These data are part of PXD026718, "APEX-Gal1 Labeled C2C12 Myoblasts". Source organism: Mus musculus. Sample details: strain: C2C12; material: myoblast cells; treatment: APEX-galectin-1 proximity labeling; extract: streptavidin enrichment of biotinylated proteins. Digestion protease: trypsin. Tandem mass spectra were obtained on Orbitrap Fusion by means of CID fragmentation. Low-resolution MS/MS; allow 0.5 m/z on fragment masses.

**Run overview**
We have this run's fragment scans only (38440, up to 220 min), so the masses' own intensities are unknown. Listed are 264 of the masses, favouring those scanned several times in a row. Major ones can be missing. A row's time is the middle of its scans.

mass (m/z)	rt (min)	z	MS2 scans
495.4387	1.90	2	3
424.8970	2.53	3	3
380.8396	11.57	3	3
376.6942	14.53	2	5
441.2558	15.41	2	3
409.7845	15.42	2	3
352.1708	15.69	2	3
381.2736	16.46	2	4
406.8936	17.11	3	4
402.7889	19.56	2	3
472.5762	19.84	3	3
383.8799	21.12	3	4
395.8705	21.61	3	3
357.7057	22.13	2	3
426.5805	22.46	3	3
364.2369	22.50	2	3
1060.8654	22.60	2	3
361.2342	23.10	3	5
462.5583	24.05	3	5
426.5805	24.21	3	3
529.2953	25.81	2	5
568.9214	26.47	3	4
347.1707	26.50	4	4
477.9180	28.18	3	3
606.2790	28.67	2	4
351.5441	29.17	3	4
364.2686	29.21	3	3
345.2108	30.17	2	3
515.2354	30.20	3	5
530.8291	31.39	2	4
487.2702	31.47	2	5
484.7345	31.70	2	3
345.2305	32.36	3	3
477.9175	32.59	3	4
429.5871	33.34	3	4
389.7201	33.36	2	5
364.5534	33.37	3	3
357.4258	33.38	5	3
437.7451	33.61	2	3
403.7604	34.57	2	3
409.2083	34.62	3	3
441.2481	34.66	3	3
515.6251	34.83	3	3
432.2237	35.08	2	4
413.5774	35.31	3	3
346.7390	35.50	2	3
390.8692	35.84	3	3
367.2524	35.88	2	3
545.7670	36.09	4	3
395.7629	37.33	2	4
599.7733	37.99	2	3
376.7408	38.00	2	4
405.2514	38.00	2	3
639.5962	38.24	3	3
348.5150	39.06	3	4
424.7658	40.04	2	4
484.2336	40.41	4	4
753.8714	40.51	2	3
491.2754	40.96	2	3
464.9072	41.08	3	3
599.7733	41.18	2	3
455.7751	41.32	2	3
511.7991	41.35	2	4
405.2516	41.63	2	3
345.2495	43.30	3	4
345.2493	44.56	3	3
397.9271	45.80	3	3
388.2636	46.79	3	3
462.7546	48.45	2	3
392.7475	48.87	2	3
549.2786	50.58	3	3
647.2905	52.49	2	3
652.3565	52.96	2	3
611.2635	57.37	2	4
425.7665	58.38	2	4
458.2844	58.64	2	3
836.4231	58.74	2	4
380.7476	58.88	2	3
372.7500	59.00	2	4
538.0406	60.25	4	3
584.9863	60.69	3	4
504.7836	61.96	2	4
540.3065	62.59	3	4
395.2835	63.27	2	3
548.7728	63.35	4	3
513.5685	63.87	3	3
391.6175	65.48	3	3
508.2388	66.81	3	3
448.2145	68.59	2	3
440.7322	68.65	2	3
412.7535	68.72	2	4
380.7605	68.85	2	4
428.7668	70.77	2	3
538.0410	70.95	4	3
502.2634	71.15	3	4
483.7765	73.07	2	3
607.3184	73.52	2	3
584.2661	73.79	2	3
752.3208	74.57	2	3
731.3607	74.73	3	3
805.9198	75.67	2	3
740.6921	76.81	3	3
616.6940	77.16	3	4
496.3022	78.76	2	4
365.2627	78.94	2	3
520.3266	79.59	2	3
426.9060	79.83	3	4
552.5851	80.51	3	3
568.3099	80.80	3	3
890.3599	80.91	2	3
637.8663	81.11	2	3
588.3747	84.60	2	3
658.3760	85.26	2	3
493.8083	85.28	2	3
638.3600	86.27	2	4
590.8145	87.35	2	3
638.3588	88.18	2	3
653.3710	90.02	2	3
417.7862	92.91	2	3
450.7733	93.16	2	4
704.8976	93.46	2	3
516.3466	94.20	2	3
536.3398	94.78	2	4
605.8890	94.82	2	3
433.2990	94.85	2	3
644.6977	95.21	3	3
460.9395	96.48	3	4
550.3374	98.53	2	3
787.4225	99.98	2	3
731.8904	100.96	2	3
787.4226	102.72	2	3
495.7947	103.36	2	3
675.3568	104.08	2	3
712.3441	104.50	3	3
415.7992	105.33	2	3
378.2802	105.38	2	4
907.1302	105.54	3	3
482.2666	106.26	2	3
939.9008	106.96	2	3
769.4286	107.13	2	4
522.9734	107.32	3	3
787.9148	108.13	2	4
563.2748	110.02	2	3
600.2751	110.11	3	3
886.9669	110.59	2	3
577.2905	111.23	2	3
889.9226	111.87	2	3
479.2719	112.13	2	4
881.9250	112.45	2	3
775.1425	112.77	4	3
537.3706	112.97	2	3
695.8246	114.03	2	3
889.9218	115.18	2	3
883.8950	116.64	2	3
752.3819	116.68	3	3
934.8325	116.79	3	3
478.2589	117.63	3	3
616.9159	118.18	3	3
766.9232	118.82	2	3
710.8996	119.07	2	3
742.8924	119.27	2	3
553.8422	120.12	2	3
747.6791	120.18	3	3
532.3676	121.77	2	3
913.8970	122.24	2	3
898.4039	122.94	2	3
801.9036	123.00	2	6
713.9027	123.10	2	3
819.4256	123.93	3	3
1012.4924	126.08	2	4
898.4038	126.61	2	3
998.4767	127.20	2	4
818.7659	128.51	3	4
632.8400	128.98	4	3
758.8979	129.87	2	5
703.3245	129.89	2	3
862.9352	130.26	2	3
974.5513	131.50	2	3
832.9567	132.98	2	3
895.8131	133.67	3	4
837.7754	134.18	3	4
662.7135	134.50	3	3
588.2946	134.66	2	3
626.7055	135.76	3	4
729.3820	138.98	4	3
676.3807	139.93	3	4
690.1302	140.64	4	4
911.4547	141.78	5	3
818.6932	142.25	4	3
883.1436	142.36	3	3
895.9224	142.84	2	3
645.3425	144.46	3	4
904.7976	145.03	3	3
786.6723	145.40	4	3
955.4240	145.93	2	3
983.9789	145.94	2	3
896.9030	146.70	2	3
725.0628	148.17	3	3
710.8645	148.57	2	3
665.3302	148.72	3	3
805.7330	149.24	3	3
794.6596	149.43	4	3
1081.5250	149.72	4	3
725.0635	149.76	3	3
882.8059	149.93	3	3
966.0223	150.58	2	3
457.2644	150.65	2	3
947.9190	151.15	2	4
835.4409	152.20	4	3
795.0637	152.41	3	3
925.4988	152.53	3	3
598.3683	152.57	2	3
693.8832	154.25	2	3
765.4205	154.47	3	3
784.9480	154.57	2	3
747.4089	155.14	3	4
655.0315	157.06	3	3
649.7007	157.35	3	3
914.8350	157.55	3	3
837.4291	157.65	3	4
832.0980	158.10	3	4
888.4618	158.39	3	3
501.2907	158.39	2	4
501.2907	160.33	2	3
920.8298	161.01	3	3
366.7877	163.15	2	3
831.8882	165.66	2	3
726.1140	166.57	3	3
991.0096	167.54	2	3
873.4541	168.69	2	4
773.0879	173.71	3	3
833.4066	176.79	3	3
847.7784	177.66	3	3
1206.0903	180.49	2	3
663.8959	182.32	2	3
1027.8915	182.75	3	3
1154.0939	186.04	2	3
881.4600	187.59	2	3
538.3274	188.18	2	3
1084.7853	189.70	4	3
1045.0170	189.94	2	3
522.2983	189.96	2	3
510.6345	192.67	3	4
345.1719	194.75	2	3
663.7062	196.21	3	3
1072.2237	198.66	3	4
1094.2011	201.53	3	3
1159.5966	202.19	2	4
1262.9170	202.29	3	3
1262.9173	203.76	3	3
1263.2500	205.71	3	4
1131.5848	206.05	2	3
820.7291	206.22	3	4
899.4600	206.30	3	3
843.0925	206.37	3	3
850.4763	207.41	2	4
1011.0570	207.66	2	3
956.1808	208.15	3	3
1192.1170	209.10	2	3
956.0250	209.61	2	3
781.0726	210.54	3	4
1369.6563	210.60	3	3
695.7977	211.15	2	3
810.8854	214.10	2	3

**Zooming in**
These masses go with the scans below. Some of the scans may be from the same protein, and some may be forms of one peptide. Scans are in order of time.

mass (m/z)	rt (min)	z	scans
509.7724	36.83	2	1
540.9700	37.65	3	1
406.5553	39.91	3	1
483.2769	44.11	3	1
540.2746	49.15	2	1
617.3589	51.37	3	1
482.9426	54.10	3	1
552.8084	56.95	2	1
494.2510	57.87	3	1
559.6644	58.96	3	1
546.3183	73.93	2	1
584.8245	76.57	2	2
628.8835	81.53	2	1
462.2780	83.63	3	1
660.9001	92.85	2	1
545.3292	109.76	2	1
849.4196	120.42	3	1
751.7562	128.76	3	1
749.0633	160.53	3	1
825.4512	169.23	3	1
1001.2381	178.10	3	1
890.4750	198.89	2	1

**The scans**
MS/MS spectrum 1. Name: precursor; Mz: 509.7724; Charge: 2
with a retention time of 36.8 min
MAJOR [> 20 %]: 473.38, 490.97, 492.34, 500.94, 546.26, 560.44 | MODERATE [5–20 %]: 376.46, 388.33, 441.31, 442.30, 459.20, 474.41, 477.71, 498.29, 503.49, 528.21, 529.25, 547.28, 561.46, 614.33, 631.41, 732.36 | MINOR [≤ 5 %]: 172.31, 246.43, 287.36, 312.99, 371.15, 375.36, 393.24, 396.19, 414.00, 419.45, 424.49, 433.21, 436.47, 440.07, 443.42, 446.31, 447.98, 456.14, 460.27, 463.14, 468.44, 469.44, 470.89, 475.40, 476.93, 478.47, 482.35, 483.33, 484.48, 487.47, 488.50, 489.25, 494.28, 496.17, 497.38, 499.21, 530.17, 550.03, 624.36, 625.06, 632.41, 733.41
What each peak is: y1 +K[TMT6plex] 376.46 | y2 +P 473.38 | y3 +S 560.44 | y4 +A 631.41 | b4 388.33 | b5 +A 459.20 | b6 +S 546.26 | b4-NH3 371.15 | b5-H2O 441.31 | b5-NH3 442.30 | b6-H2O 528.21 | p-H2O(2+) 500.94 | b5-NH3 13C 443.42 | b5 13C 460.27 | y2 13C 474.41 | b6 13C 547.28 | y3 13C 561.46 | y4 13C 632.41
Leading candidate: NGDTASPK[TMT6plex], probability 99%
Protein: Protein disulfide-isomerase (P4hb, P09103)

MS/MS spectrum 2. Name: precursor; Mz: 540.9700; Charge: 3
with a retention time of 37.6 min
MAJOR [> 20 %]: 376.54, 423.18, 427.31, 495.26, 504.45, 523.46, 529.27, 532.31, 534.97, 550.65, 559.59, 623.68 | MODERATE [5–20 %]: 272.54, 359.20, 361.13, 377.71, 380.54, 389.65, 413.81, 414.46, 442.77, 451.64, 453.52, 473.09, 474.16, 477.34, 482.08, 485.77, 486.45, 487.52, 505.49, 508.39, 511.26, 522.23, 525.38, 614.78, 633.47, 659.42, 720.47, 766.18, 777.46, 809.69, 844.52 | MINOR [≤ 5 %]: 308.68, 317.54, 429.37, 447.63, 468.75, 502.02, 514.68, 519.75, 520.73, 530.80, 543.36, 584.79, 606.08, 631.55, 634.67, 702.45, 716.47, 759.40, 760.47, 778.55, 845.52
What each peak is: y1 +K[TMT6plex] 376.54 | y2 +Q 504.45 | y3 +E 633.47 | y4 +S 720.47 | y5 +G 777.46 | y5(2+) 389.65 | y6(2+) +Q 453.52 | y7(2+) +G 482.08 | b2 +K[TMT6plex]A 429.37 | b4 +TE 659.42 | b5 +G 716.47 | b6 +Q 844.52 | b6(2+) 423.18 | b7(2+) +G 451.64 | b8(2+) +S 495.26 | b9(2+) +E 559.59 | b10(2+) +Q 623.68 | y4-H2O 702.45 | y2-H2O or b8-NH3(2+) 486.45 | p-H2O(3+) 534.97 | y1 13C 377.71 | y2 13C 505.49 | y3 13C 634.67 | y5 13C 778.55 | b6 13C 845.52
Leading candidate: K[TMT6plex]ATEGQGSEQK[TMT6plex], probability 70% or [TMT6plex]-KATEGQGSEQK[TMT6plex], probability 25%
Protein: Antithrombin-III (SERPINC1, P41361, Bos taurus), a common contaminant

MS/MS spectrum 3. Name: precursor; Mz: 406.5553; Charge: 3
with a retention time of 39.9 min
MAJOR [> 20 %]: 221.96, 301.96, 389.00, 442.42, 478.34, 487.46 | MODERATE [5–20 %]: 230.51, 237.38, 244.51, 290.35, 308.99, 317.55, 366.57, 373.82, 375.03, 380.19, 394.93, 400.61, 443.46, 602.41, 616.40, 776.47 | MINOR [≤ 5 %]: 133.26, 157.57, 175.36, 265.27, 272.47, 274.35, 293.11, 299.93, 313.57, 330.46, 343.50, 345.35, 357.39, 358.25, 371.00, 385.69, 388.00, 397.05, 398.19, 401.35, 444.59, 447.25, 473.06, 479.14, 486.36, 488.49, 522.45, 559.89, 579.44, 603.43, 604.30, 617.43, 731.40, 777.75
What each peak is: y3 +AVR 345.35 | y4 +P 442.42 | y4(2+) 221.96 | y5 +C[Carbamidomethyl] 602.41 | y5(2+) 301.96 | y6 +E 731.40 | y6(2+) 366.57 | b2 +K[TMT6plex]E 487.46 | b2(2+) 244.51 | b3 +E 616.40 | b3(2+) 308.99 | b4 +C[Carbamidomethyl] 776.47 | b4(2+) 389.00 | b7(2+) +PAV 522.45 | y6-H2O(2+) 357.39 | y4 13C 443.46 | b2 13C 488.49 | y5 13C 603.43 | b3 13C 617.43
Leading candidate: K[TMT6plex]EEC[Carbamidomethyl]PAVR, probability 90%
Protein: Protein disulfide-isomerase (P4hb, P09103)

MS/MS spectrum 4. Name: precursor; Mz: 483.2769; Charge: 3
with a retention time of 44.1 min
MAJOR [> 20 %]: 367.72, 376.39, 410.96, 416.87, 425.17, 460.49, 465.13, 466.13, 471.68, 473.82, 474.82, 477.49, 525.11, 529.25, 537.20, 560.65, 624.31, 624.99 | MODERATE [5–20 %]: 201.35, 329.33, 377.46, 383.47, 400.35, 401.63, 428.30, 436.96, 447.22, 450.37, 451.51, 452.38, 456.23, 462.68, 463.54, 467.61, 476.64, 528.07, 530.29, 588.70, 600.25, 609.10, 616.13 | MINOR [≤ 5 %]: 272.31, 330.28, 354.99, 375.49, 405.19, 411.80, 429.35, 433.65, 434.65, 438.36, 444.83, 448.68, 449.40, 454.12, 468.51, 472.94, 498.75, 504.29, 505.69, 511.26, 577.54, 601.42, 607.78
What each peak is: y1 +K[TMT6plex] 376.39 | y3(2+) +DK[TMT6plex] 425.17 | y4(2+) +A 460.49 | y5(2+) +E 525.11 | y6(2+) +A 560.65 | y7(3+) +Q 416.87 | b3 +AEQ 329.33 | b4 +A 400.35 | b5 +E 529.25 | b6 +A 600.25 | b8(2+) +DK[TMT6plex] 537.20 | b8-H2O(2+) 528.07 | p-H2O(3+) 477.49 | y1 13C 377.46 | b5 13C 530.29 | b6 13C 601.42
Leading candidate: AEQAEADK[TMT6plex]K[TMT6plex], probability 99%
Protein: Tropomyosin alpha-1 chain (Tpm1, P58771) (or a close relative)

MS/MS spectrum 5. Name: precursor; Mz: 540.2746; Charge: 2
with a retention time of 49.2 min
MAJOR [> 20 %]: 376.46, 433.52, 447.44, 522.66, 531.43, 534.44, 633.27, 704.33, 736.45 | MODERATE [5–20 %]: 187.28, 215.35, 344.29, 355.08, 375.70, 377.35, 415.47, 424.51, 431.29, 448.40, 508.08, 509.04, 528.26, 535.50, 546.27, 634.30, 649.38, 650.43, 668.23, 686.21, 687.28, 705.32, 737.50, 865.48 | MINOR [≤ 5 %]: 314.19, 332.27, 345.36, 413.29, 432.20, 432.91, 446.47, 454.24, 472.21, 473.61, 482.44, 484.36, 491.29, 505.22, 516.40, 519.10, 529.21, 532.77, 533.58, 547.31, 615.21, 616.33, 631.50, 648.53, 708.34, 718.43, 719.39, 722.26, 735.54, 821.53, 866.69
What each peak is: y1 +K[TMT6plex] 376.46 | y2 +A 447.44 | y3 +S 534.44 | y4 +D 649.38 | y5 +S 736.45 | y6 +E 865.48 | y6(2+) 433.52 | b3 +DVE 344.29 | b4 +S 431.29 | b5 +D 546.27 | b6 +S 633.27 | b7 +A 704.33 | y5-H2O 718.43 | y6-H2O(2+) 424.51 | b4-H2O 413.29 | b5-H2O 528.26 | b6-H2O 615.21 | a2 187.28 | b2 or y2-H2O(2+) 215.35 | p-H2O(2+) 531.43 | y1 13C 377.35 | b4 13C 432.20 | y2 13C 448.40 | b5-H2O 13C 529.21 | y3 13C 535.50 | b5 13C 547.31 | b6 13C 634.30 | y4 13C 650.43 | b7 13C 705.32 | y5 13C 737.50
Leading candidate: DVESDSAK[TMT6plex], probability 99%
Protein: Protein disulfide-isomerase (P4hb, P09103)

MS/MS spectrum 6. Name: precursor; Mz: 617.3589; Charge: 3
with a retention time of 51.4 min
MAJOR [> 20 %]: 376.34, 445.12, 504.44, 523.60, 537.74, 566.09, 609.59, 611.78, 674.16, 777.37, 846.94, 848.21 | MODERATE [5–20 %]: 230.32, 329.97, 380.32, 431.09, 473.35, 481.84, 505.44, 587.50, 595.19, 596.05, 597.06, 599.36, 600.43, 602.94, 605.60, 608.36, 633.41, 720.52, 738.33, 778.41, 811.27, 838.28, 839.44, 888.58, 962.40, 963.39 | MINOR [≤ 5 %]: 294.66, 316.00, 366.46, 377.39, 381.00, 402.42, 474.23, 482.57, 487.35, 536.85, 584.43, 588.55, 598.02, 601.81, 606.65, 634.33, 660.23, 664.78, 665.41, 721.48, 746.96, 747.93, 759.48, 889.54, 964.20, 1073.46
What each peak is: y1 +K[TMT6plex] 376.34 | y2 +Q 504.44 | y3 +E 633.41 | y4 +S 720.52 | y5 +G 777.37 | y7 +GQ 962.40 | y7(2+) 481.84 | b1 +[TMT6plex]-K[TMT6plex] 587.50 | b4 +ATE 888.58 | b4(2+) 445.12 | b6(2+) +GQ 537.74 | b7(2+) +G 566.09 | b8(2+) +S 609.59 | b9(2+) +E 674.16 | b10(2+) +Q 738.33 | y2-NH3 487.35 | b8-H2O(2+) 600.43 | p-H2O(3+) 611.78 | y1 13C 377.39 | y2 13C 505.44 | b1 13C 588.55 | y3 13C 634.33 | y4 13C 721.48 | y5 13C 778.41 | b4 13C 889.54 | y7 13C 963.39
Leading candidate: [TMT6plex]-K[TMT6plex]ATEGQGSEQK[TMT6plex], probability 99%
Protein: Antithrombin-III (SERPINC1, P41361, Bos taurus), a common contaminant

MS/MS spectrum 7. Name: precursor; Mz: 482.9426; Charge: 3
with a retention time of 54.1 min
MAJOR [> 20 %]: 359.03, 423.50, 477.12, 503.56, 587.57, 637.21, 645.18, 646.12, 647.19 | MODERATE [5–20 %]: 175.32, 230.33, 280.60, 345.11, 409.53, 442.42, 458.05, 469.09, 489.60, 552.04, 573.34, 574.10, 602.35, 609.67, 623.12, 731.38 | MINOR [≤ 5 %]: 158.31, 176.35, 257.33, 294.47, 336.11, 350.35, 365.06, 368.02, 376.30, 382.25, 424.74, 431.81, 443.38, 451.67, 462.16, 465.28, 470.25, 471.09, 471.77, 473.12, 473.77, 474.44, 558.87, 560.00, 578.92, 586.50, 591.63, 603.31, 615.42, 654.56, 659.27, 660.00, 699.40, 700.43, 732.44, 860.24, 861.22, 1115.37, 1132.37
Compared with scan 3, this peptide measures about 229.16 Da heavier. Recurring here: scan 3's y3, y4, y5 and y6. Moved by the same mass, divided by the ion's charge: that scan's b2(2+) to 359.03, b3(2+) to 423.50, b4(2+) to 503.56, b7(2+) to 637.21.
What each peak is: y1 +R 175.32 | y3 +AV 345.11 | y4 +P 442.42 | y5 +C[Carbamidomethyl] 602.35 | y6 +E 731.38 | b1(2+) +[TMT6plex]-K[TMT6plex] 294.47 | b2(2+) +E 359.03 | b3(2+) +E 423.50 | b4(2+) +C[Carbamidomethyl] 503.56 | b5(2+) +P 552.04 | b7(2+) +AV 637.21 | y1-NH3 158.31 | b1 or b6(2+) 587.57 | p-H2O(3+) 477.12 | y4 13C 443.38 | y5 13C 603.31 | y6 13C 732.44
Leading candidate: [TMT6plex]-K[TMT6plex]EEC[Carbamidomethyl]PAVR, probability 98%
Protein: Protein disulfide-isomerase (P4hb, P09103)

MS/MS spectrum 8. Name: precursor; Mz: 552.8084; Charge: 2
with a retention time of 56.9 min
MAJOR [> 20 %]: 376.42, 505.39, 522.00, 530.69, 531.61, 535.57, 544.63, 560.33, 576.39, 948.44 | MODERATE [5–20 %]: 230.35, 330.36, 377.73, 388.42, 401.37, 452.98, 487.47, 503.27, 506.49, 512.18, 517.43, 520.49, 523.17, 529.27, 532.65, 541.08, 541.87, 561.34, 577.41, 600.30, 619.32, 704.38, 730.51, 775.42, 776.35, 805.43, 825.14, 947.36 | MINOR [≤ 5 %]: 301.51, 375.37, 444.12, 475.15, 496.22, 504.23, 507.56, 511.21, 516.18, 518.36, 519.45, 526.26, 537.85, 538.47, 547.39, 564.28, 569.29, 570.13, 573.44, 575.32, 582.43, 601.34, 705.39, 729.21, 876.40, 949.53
What each peak is: y1 +K[TMT6plex] 376.42 | y2 +E 505.39 | y3 +A 576.39 | y4 +Q 704.38 | y5 +A 775.42 | y6(2+) +E 452.98 | b5 529.27 | b6 +A 600.30 | b5-H2O 511.21 | b5-NH3 512.18 | p-NH3(2+) 544.63 | y2 13C 506.49 | y3 13C 577.41 | y4 13C 705.39
Leading candidate: SLEAQAEK[TMT6plex], probability 99%
Protein: Tropomyosin alpha-1 chain (Tpm1, P58771) (or a close relative)

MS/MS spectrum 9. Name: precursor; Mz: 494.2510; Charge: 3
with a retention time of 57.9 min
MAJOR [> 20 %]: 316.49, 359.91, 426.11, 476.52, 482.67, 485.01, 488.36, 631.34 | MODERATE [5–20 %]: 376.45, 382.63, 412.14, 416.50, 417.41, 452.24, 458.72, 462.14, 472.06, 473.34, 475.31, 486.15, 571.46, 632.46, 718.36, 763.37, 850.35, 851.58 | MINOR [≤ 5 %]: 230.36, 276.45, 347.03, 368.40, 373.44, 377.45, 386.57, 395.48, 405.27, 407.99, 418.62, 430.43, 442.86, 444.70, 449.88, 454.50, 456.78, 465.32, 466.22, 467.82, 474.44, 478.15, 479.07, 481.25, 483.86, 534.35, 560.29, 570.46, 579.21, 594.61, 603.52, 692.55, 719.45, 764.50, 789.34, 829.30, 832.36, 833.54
What each peak is: y3 +ETR 405.27 | y4 +E 534.35 | y5 +P 631.34 | y5(2+) 316.49 | y6 +S 718.36 | y6(2+) 359.91 | y7 +A 789.34 | b5 579.21 | b7 +LA 763.37 | b7(2+) 382.63 | b8 +S 850.35 | b8(2+) 426.11 | b4-H2O 462.14 | p-H2O(3+) 488.36 | y5 13C 632.46 | y6 13C 719.45 | b7 13C 764.50
Leading candidate: ENHVVLASPEETR, probability 99%
Protein: Vasorin (Vasn, Q9CZT5)

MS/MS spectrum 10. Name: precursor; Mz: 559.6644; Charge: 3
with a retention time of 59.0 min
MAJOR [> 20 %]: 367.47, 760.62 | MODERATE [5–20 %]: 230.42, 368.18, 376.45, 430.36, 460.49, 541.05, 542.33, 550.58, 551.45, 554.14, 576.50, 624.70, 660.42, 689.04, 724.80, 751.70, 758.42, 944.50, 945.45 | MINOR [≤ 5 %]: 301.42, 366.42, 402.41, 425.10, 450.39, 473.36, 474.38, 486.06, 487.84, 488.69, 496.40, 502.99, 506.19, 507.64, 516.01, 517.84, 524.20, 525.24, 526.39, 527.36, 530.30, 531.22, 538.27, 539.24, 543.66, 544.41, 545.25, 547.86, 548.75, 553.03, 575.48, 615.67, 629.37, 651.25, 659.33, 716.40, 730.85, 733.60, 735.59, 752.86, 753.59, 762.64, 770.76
Relative to scan 4, this peptide measures about 229.16 Da heavier. Recurring here: scan 4's y1 and y4(2+). Moved by the same mass: scan 4's b4 to 629.37, b5 to 758.42.
What each peak is: y1 +K[TMT6plex] 376.45 | y2 +K[TMT6plex] 733.60 | y2(2+) 367.47 | y4(2+) +AD 460.49 | y7(2+) +QAE 624.70 | y8(2+) +E 689.04 | b2 +[TMT6plex]-AE 430.36 | b4 +QA 629.37 | b5 +E 758.42 | b7 +AD 944.50 | y6-H2O(2+) 551.45 | a2 402.41 | b7 13C 945.45
Leading candidate: [TMT6plex]-AEQAEADK[TMT6plex]K[TMT6plex], probability 99%
Protein: Tropomyosin alpha-1 chain (Tpm1, P58771) (or a close relative)

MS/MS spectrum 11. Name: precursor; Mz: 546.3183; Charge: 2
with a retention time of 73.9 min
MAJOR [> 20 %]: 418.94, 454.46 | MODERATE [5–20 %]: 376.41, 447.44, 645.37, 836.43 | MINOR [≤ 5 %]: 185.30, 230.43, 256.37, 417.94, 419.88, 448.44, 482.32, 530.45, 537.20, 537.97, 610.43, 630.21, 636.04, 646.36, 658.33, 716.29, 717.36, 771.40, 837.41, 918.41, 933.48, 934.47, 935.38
What each peak is: y1 +K[TMT6plex] 376.41 | y2 +A 447.44 | y3 +Y 610.43 | y5 +PE 836.43 | y5(2+) 418.94 | y6(2+) +A 454.46 | b3 +ALA 256.37 | b5 +PE 482.32 | b6 +Y 645.37 | b7 +A 716.29 | y2 13C 448.44 | b6 13C 646.36 | b7 13C 717.36 | y5 13C 837.41
Leading candidate: ALAPEYAK[TMT6plex], probability 99%
Protein: Protein disulfide-isomerase (P4hb, P09103)

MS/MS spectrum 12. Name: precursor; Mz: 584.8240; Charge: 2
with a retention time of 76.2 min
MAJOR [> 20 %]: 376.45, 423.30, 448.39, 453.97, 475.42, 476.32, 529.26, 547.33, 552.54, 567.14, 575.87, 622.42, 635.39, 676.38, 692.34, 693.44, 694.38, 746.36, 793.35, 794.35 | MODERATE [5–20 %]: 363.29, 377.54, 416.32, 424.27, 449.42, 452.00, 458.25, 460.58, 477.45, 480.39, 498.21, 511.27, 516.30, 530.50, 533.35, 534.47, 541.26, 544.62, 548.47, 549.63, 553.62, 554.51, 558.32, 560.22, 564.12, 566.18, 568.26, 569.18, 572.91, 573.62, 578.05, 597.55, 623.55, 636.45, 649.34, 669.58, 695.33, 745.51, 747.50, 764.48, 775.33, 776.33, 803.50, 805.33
What each peak is: y1 +K[TMT6plex] 376.45 | y2 +V 475.42 | y3 +F 622.42 | y5 +AA 764.48 | b6 547.33 | b8 +FV 793.35 | b6-H2O 529.26 | p-H2O(2+) 575.87 | y1 13C 377.54 | b6 13C 548.47 | y3 13C 623.55 | b8 13C 794.35
Leading candidate: SSETAAFVK[TMT6plex], probability 99%
Protein: Retinoid-inducible serine carboxypeptidase (Scpep1, Q920A5)

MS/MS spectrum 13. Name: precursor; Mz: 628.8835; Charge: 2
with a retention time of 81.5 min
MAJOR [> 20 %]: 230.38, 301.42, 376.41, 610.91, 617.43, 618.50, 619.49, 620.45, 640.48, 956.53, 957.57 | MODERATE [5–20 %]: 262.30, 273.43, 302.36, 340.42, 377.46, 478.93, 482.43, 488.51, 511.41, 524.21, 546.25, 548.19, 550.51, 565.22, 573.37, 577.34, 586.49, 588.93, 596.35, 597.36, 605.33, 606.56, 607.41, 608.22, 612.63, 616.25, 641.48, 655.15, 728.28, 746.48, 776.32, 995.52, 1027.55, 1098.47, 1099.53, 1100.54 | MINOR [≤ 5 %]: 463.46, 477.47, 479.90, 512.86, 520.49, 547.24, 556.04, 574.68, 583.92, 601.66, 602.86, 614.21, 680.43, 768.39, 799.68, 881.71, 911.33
What each peak is: y1 +K[TMT6plex] 376.41 | y2 +S 463.46 | y3 +G 520.49 | y4 +P 617.43 | y5 +E 746.48 | y7 +PL 956.53 | y7(2+) 478.93 | b1 +[TMT6plex]-A 301.42 | b3 +PL 511.41 | b4 +E 640.48 | p-H2O(2+) 619.49 | y1 13C 377.46 | y4 13C 618.50 | b4 13C 641.48 | y7 13C 957.57
Leading candidate: [TMT6plex]-APLEPGSK[TMT6plex], probability 98%
Protein: Vasorin (Vasn, Q9CZT5)

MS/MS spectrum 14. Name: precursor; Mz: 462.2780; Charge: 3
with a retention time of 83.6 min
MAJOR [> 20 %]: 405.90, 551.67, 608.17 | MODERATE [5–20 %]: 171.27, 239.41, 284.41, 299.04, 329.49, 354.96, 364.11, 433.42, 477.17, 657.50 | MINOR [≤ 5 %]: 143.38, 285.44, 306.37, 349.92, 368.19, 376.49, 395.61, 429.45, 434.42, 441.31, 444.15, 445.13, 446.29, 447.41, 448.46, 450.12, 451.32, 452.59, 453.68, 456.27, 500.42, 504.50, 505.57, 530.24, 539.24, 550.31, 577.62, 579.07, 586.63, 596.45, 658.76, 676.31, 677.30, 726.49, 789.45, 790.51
What each peak is: y1 +K[TMT6plex] 376.49 | y2 +G 433.42 | y3 +Y 596.45 | y8(2+) 551.67 | y9(2+) +I 608.17 | y9(3+) 405.90 | y10(2+) +V 657.50 | b2 +AV 171.27 | b3 +I 284.41 | b8 789.45 | b8(2+) 395.61 | y2 13C 434.42 | b8 13C 790.51
Leading candidate: AVIPSHLAYGK[TMT6plex], probability 85%
Protein: Peptidyl-prolyl cis-trans isomerase FKBP11 (Fkbp11, Q9D1M7)

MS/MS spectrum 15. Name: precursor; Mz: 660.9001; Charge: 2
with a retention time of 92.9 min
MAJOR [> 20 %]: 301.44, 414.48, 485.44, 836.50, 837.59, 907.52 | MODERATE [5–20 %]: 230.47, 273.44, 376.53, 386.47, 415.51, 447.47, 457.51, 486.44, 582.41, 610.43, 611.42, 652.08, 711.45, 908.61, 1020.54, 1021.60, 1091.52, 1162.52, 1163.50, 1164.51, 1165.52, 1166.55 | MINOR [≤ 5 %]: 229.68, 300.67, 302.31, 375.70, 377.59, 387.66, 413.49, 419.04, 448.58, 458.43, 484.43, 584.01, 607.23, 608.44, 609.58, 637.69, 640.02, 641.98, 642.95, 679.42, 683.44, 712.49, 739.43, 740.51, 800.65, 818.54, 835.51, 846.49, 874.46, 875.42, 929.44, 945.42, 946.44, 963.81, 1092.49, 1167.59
Compared with scan 11, the neutral mass is about 229.16 Da heavier. The peaks in common include that scan's y1, y2, y3, y5 and y5(2+). Shifted by that mass: scan 11's b3 to 485.44, b5 to 711.45, b6 to 874.46, b7 to 945.42.
What each peak is: y1 +K[TMT6plex] 376.53 | y2 +A 447.47 | y3 +Y 610.43 | y4 +E 739.43 | y5 +P 836.50 | y5(2+) 419.04 | y6 +A 907.52 | y7 +L 1020.54 | b1 +[TMT6plex]-A 301.44 | b2 +L 414.48 | b3 +A 485.44 | b4 +P 582.41 | b5 +E 711.45 | b6 +Y 874.46 | b7 +A 945.42 | y5-H2O 818.54 | a1 273.44 | a2 386.47 | a3 457.51 | p-H2O(2+) 652.08 | y1 13C 377.59 | b2 13C 415.51 | y2 13C 448.58 | b3 13C 486.44 | y3 13C 611.42 | b5 13C 712.49 | y4 13C 740.51 | y5 13C 837.59 | b6 13C 875.42 | y6 13C 908.61 | b7 13C 946.44 | y7 13C 1021.60
Leading candidate: [TMT6plex]-ALAPEYAK[TMT6plex], probability 99%
Protein: Protein disulfide-isomerase (P4hb, P09103)

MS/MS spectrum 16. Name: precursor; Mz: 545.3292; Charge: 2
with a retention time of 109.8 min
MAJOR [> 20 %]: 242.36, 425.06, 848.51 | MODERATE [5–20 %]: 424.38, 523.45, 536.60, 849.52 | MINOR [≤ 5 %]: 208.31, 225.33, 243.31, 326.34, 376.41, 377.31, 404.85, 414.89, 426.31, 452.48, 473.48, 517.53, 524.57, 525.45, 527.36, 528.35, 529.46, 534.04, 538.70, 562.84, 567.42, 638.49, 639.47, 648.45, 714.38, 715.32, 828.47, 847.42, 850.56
What each peak is: y1 +K[TMT6plex] 376.41 | y2 +F 523.45 | y3 +D 638.49 | y5 +PL 848.51 | y5(2+) 425.06 | b2 +LQ 242.36 | b4 +PL 452.48 | b5 +D 567.42 | b2-NH3 225.33 | a4 424.38 | p-H2O(2+) 536.60 | y1 13C 377.31 | y2 13C 524.57 | y3 13C 639.47 | y5 13C 849.52
Leading candidate: LQPLDFK[TMT6plex], probability 95%
Protein: Antithrombin-III (SERPINC1, P41361, Bos taurus), a common contaminant

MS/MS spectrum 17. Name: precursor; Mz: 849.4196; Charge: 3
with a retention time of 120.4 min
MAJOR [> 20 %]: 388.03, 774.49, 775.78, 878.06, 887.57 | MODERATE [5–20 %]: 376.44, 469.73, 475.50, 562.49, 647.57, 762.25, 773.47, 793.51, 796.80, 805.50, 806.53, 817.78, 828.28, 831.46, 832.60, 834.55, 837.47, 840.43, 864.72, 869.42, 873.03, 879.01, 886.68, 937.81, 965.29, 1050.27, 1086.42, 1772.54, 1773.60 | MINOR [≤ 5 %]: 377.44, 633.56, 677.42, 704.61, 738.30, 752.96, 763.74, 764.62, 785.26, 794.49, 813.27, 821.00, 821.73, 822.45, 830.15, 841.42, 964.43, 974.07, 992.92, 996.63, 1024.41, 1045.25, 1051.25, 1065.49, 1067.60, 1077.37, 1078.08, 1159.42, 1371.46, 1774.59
What each peak is: y1 +K[TMT6plex] 376.44 | y2 +V 475.50 | y3 +S 562.49 | y4 +D 677.42 | y5 +P 774.49 | y5(2+) 388.03 | y12(2+) 813.27 | y16(2+) 1045.25 | b12(2+) 704.61 | b13(2+) +D 762.25 | b14(2+) +S 805.50 | b19(2+) 1086.42 | b13-H2O(2+) 752.96 | b15-H2O(2+) 878.06 | b14-H2O(2+) or b14-NH3(2+) 796.80 | y1 13C 377.44
Leading candidate: ESQIDVLHQDELDSYPDSVK[TMT6plex], probability 99%
Protein: Nectin-3 (Nectin3, Q9JLB9)

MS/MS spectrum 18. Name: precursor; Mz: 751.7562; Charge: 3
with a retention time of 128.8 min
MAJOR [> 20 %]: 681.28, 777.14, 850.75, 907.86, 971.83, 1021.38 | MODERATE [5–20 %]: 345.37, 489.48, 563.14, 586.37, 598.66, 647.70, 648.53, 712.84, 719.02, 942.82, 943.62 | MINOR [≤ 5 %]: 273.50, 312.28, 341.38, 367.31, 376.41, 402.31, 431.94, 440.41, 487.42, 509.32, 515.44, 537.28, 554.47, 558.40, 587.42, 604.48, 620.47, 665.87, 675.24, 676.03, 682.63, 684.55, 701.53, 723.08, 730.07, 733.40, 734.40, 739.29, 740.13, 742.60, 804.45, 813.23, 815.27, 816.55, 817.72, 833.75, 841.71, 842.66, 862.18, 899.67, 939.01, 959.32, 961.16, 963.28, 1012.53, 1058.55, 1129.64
What each peak is: y1 +K[TMT6plex] 376.41 | y2 +K[TMT6plex] 733.40 | y3(2+) +E 431.94 | y4(2+) +D 489.48 | y5(2+) +F 563.14 | y6(2+) +A 598.66 | y9(2+) +EEV 777.14 | y10(2+) +F 850.75 | y11(2+) +N 907.86 | y13(2+) +GA 971.83 | y14(2+) +V 1021.38 | y14(3+) 681.28 | y15(3+) +L 719.02 | b7 701.53 | b6-NH3 537.28 | y8(2+) or y15-H2O(3+) 712.84
Leading candidate: VLVGANFEEVAFDEK[TMT6plex]K[TMT6plex], probability 99%
Protein: Protein disulfide-isomerase (P4hb, P09103)

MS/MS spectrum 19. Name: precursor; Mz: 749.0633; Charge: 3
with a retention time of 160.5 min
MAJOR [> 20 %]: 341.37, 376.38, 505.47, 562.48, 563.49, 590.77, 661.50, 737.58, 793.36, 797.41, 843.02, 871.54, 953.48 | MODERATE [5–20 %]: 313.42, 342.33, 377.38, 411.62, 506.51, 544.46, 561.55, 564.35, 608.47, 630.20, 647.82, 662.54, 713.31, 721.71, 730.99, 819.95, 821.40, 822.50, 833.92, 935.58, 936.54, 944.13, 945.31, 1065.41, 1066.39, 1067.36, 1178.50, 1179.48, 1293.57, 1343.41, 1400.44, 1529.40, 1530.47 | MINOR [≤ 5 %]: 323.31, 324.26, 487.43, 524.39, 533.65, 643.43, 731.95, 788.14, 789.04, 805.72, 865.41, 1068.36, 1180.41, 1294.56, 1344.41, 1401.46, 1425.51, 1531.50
What each peak is: y1 +K[TMT6plex] 376.38 | y2 +E 505.47 | y3 +G 562.48 | y4 +V 661.50 | y5 +C[Carbamidomethyl] 821.40 | y7 +DM 1067.36 | y8(2+) +L 590.77 | y15(2+) 953.48 | b3 +QVI 341.37 | b6 +PGL 608.47 | b7 +E 737.58 | b8 +Q 865.41 | b10(2+) +SL 533.65 | b13(2+) +LDM 713.31 | b14(2+) +C[Carbamidomethyl] 793.36 | y2-H2O 487.43 | y3-H2O 544.46 | y4-H2O 643.43 | y15-H2O(2+) 944.13 | b3-H2O 323.31 | b3-NH3 324.26 | b10-H2O(2+) 524.39 | a3 313.42 | y9(2+) or b12(2+) 647.82 | b17(2+) or y6-NH3 935.58 | y1 13C 377.38 | y2 13C 506.51 | y3 13C 563.49 | y4 13C 662.54 | y5 13C 822.50 | y7 13C 1068.36
Leading candidate: QVIPGLEQSLLDMC[Carbamidomethyl]VGEK[TMT6plex], probability 99%
Protein: Peptidyl-prolyl cis-trans isomerase FKBP11 (Fkbp11, Q9D1M7)

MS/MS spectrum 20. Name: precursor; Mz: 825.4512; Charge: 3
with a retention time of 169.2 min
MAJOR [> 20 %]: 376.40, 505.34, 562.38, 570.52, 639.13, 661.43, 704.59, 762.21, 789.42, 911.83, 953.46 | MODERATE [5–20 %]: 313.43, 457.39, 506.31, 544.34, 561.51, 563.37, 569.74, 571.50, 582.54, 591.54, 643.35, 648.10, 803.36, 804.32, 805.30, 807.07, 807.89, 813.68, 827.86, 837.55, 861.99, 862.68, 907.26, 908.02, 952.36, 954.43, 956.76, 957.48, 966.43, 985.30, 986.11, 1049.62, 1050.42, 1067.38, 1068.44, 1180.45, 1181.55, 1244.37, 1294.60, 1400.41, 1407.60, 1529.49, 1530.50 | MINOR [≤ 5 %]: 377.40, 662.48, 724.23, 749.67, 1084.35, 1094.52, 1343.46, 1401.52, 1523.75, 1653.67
Compared with scan 19, the neutral mass is about 229.16 Da heavier. Recurring here: that scan's y1, y2, y3, y4, y7 and y15(2+). Moved by the same mass, divided by the ion's charge: scan 19's b3 to 570.52, b6 to 837.55, b7 to 966.43, b8 to 1094.52, b10(2+) to 648.10.
What each peak is: y1 +K[TMT6plex] 376.40 | y2 +E 505.34 | y3 +G 562.38 | y4 +V 661.43 | y6 +MC[Carbamidomethyl] 952.36 | y7 +D 1067.38 | y8 +L 1180.45 | y15(2+) 953.46 | b2 +[TMT6plex]-QV 457.39 | b3 +I 570.52 | b6 +PGL 837.55 | b7 +E 966.43 | b8 +Q 1094.52 | b9 +S 1181.55 | b9(2+) 591.54 | b10 +L 1294.60 | b10(2+) 648.10 | b11(2+) +L 704.59 | b12(2+) +D 762.21 | b13(2+) +M 827.86 | b15(2+) +C[Carbamidomethyl]V 957.48 | y3-H2O 544.34 | y4-H2O 643.35 | y5-H2O 803.36 | y5-NH3 804.32 | y7-H2O 1049.62 | b9-H2O(2+) 582.54 | b10-H2O(2+) 639.13 | y1 13C 377.40 | y2 13C 506.31 | y3 13C 563.37 | b3 13C 571.50 | y4 13C 662.48 | y5-NH3 13C 805.30 | y7 13C 1068.44
Leading candidate: [TMT6plex]-QVIPGLEQSLLDMC[Carbamidomethyl]VGEK[TMT6plex], probability 99%
Protein: Peptidyl-prolyl cis-trans isomerase FKBP11 (Fkbp11, Q9D1M7)

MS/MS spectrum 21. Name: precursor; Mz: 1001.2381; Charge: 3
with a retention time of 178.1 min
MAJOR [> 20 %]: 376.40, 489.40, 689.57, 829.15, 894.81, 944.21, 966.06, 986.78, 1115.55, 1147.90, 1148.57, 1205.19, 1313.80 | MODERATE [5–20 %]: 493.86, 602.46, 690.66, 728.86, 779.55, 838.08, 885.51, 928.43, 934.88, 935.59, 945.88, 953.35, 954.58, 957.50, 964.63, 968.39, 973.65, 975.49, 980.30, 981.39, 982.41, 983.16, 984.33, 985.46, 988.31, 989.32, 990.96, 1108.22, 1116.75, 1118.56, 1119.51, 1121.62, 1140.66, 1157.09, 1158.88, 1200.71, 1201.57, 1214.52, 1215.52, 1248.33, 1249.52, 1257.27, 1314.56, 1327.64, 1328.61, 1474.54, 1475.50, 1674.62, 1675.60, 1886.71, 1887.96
What each peak is: y1 +K[TMT6plex] 376.40 | y2 +I 489.40 | y3 +L 602.46 | y4 +S 689.57 | y7 +PTV 986.78 | y7(2+) 493.86 | y8 +E 1115.55 | y9 +V 1214.52 | y10 +L 1327.64 | y20(2+) 1158.88 | b15 1474.54 | b17(2+) +TV 838.08 | b18(2+) +L 894.81 | b19(2+) +V 944.21 | b23(2+) 1157.09 | b24(2+) +S 1200.71 | b25(2+) +L 1257.27 | b26(2+) +I 1313.80 | b10-H2O 981.39 | b15-H2O(2+) 728.86 | b16-H2O(2+) 779.55 | b17-H2O(2+) 829.15 | b18-H2O(2+) 885.51 | b19-H2O(2+) 934.88 | b25-H2O(2+) 1248.33 | y4 13C 690.66 | y8 13C 1116.75 | y9 13C 1215.52 | y10 13C 1328.61 | b15 13C 1475.50
Leading candidate: AVTFPLGNAQSSTTVTVLVEPTVSLIK[TMT6plex], probability 90%
Protein: Nectin-3 (Nectin3, Q9JLB9)

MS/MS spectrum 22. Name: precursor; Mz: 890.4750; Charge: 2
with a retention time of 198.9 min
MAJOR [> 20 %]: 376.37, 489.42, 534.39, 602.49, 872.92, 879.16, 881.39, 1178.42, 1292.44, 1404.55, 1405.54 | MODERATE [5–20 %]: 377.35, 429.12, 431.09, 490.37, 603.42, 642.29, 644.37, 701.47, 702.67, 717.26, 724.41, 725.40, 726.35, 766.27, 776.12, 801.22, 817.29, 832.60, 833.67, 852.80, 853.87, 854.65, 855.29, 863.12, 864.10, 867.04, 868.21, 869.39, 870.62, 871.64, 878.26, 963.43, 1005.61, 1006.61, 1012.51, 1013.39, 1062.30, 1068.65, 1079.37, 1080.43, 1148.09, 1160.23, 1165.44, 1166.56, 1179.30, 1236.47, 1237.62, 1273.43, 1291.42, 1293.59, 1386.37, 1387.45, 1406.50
What each peak is: y1 +K[TMT6plex] 376.37 | y2 +L 489.42 | y3 +L 602.49 | y4 +V 701.47 | y5 +M 832.60 | y6 +M 963.43 | b8 817.29 | b10 +MM 1079.37 | b11 +V 1178.42 | b12 +L 1291.42 | b13 +L 1404.55 | b10-NH3 1062.30 | p-H2O(2+) 881.39 | y1 13C 377.35 | y2 13C 490.37 | y3 13C 603.42 | y5 13C 833.67 | b10 13C 1080.43 | b11 13C 1179.30
Leading candidate: DLDTVASDMMVLLK[TMT6plex], probability 99%
Protein: Retinoid-inducible serine carboxypeptidase (Scpep1, Q920A5)

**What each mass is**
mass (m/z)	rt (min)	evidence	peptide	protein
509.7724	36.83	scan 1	NGDTASPK[TMT6plex]	P4hb
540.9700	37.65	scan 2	K[TMT6plex]ATEGQGSEQK[TMT6plex] (site uncertain)	SERPINC1 of Bos taurus, a contaminant
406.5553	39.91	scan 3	K[TMT6plex]EEC[Carbamidomethyl]PAVR	P4hb
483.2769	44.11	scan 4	AEQAEADK[TMT6plex]K[TMT6plex]	Tpm1 (or a close relative)
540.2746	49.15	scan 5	DVESDSAK[TMT6plex]	P4hb
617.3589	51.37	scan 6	[TMT6plex]-K[TMT6plex]ATEGQGSEQK[TMT6plex]	SERPINC1 of Bos taurus, a contaminant
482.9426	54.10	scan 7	[TMT6plex]-K[TMT6plex]EEC[Carbamidomethyl]PAVR	P4hb
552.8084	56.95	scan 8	SLEAQAEK[TMT6plex]	Tpm1 (or a close relative)
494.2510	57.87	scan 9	ENHVVLASPEETR	Vasn
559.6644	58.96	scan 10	[TMT6plex]-AEQAEADK[TMT6plex]K[TMT6plex]	Tpm1 (or a close relative)
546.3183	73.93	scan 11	ALAPEYAK[TMT6plex]	P4hb
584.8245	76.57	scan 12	SSETAAFVK[TMT6plex]	Scpep1
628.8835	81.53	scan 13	[TMT6plex]-APLEPGSK[TMT6plex]	Vasn
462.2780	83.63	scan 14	AVIPSHLAYGK[TMT6plex]	Fkbp11
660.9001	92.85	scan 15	[TMT6plex]-ALAPEYAK[TMT6plex]	P4hb
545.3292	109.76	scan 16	LQPLDFK[TMT6plex]	SERPINC1 of Bos taurus, a contaminant
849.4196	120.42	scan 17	ESQIDVLHQDELDSYPDSVK[TMT6plex]	Nectin3
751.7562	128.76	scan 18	VLVGANFEEVAFDEK[TMT6plex]K[TMT6plex]	P4hb
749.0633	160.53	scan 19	QVIPGLEQSLLDMC[Carbamidomethyl]VGEK[TMT6plex]	Fkbp11
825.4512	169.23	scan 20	[TMT6plex]-QVIPGLEQSLLDMC[Carbamidomethyl]VGEK[TMT6plex]	Fkbp11
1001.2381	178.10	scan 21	AVTFPLGNAQSSTTVTVLVEPTVSLIK[TMT6plex]	Nectin3
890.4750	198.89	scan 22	DLDTVASDMMVLLK[TMT6plex]	Scpep1

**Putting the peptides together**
- Scans 1, 3, 5, 7, 11, 15 and 18: 5 peptides of Protein disulfide-isomerase (P4hb, P09103). These scans cover residues 60-67, 109-116, 165-172, 311-318 and 373-388 of its 509 residues.
- Scans 2, 6 and 16: 2 peptides of Antithrombin-III (SERPINC1, P41361, Bos taurus), a common contaminant. These scans cover residues 62-72 and 203-209 of its 465 residues.
- Scans 4, 8 and 10: 2 peptides of Tropomyosin alpha-1 chain (Tpm1, P58771). These scans cover residues 22-30 and 206-213 of its 284 residues. Each could also come from a close relative.
- Scans 9 and 13: 2 peptides of Vasorin (Vasn, Q9CZT5). These scans cover residues 316-328 and 629-636 of its 673 residues.
- Scans 12 and 22: 2 peptides of Retinoid-inducible serine carboxypeptidase (Scpep1, Q920A5). These scans cover residues 134-147 and 408-416 of its 452 residues.
- Scans 14, 19 and 20: 2 peptides of Peptidyl-prolyl cis-trans isomerase FKBP11 (Fkbp11, Q9D1M7). These scans cover residues 91-108 and 111-121 of its 201 residues.
- Scans 17 and 21: 2 peptides of Nectin-3 (Nectin3, Q9JLB9). These scans cover residues 150-176 and 452-471 of its 549 residues.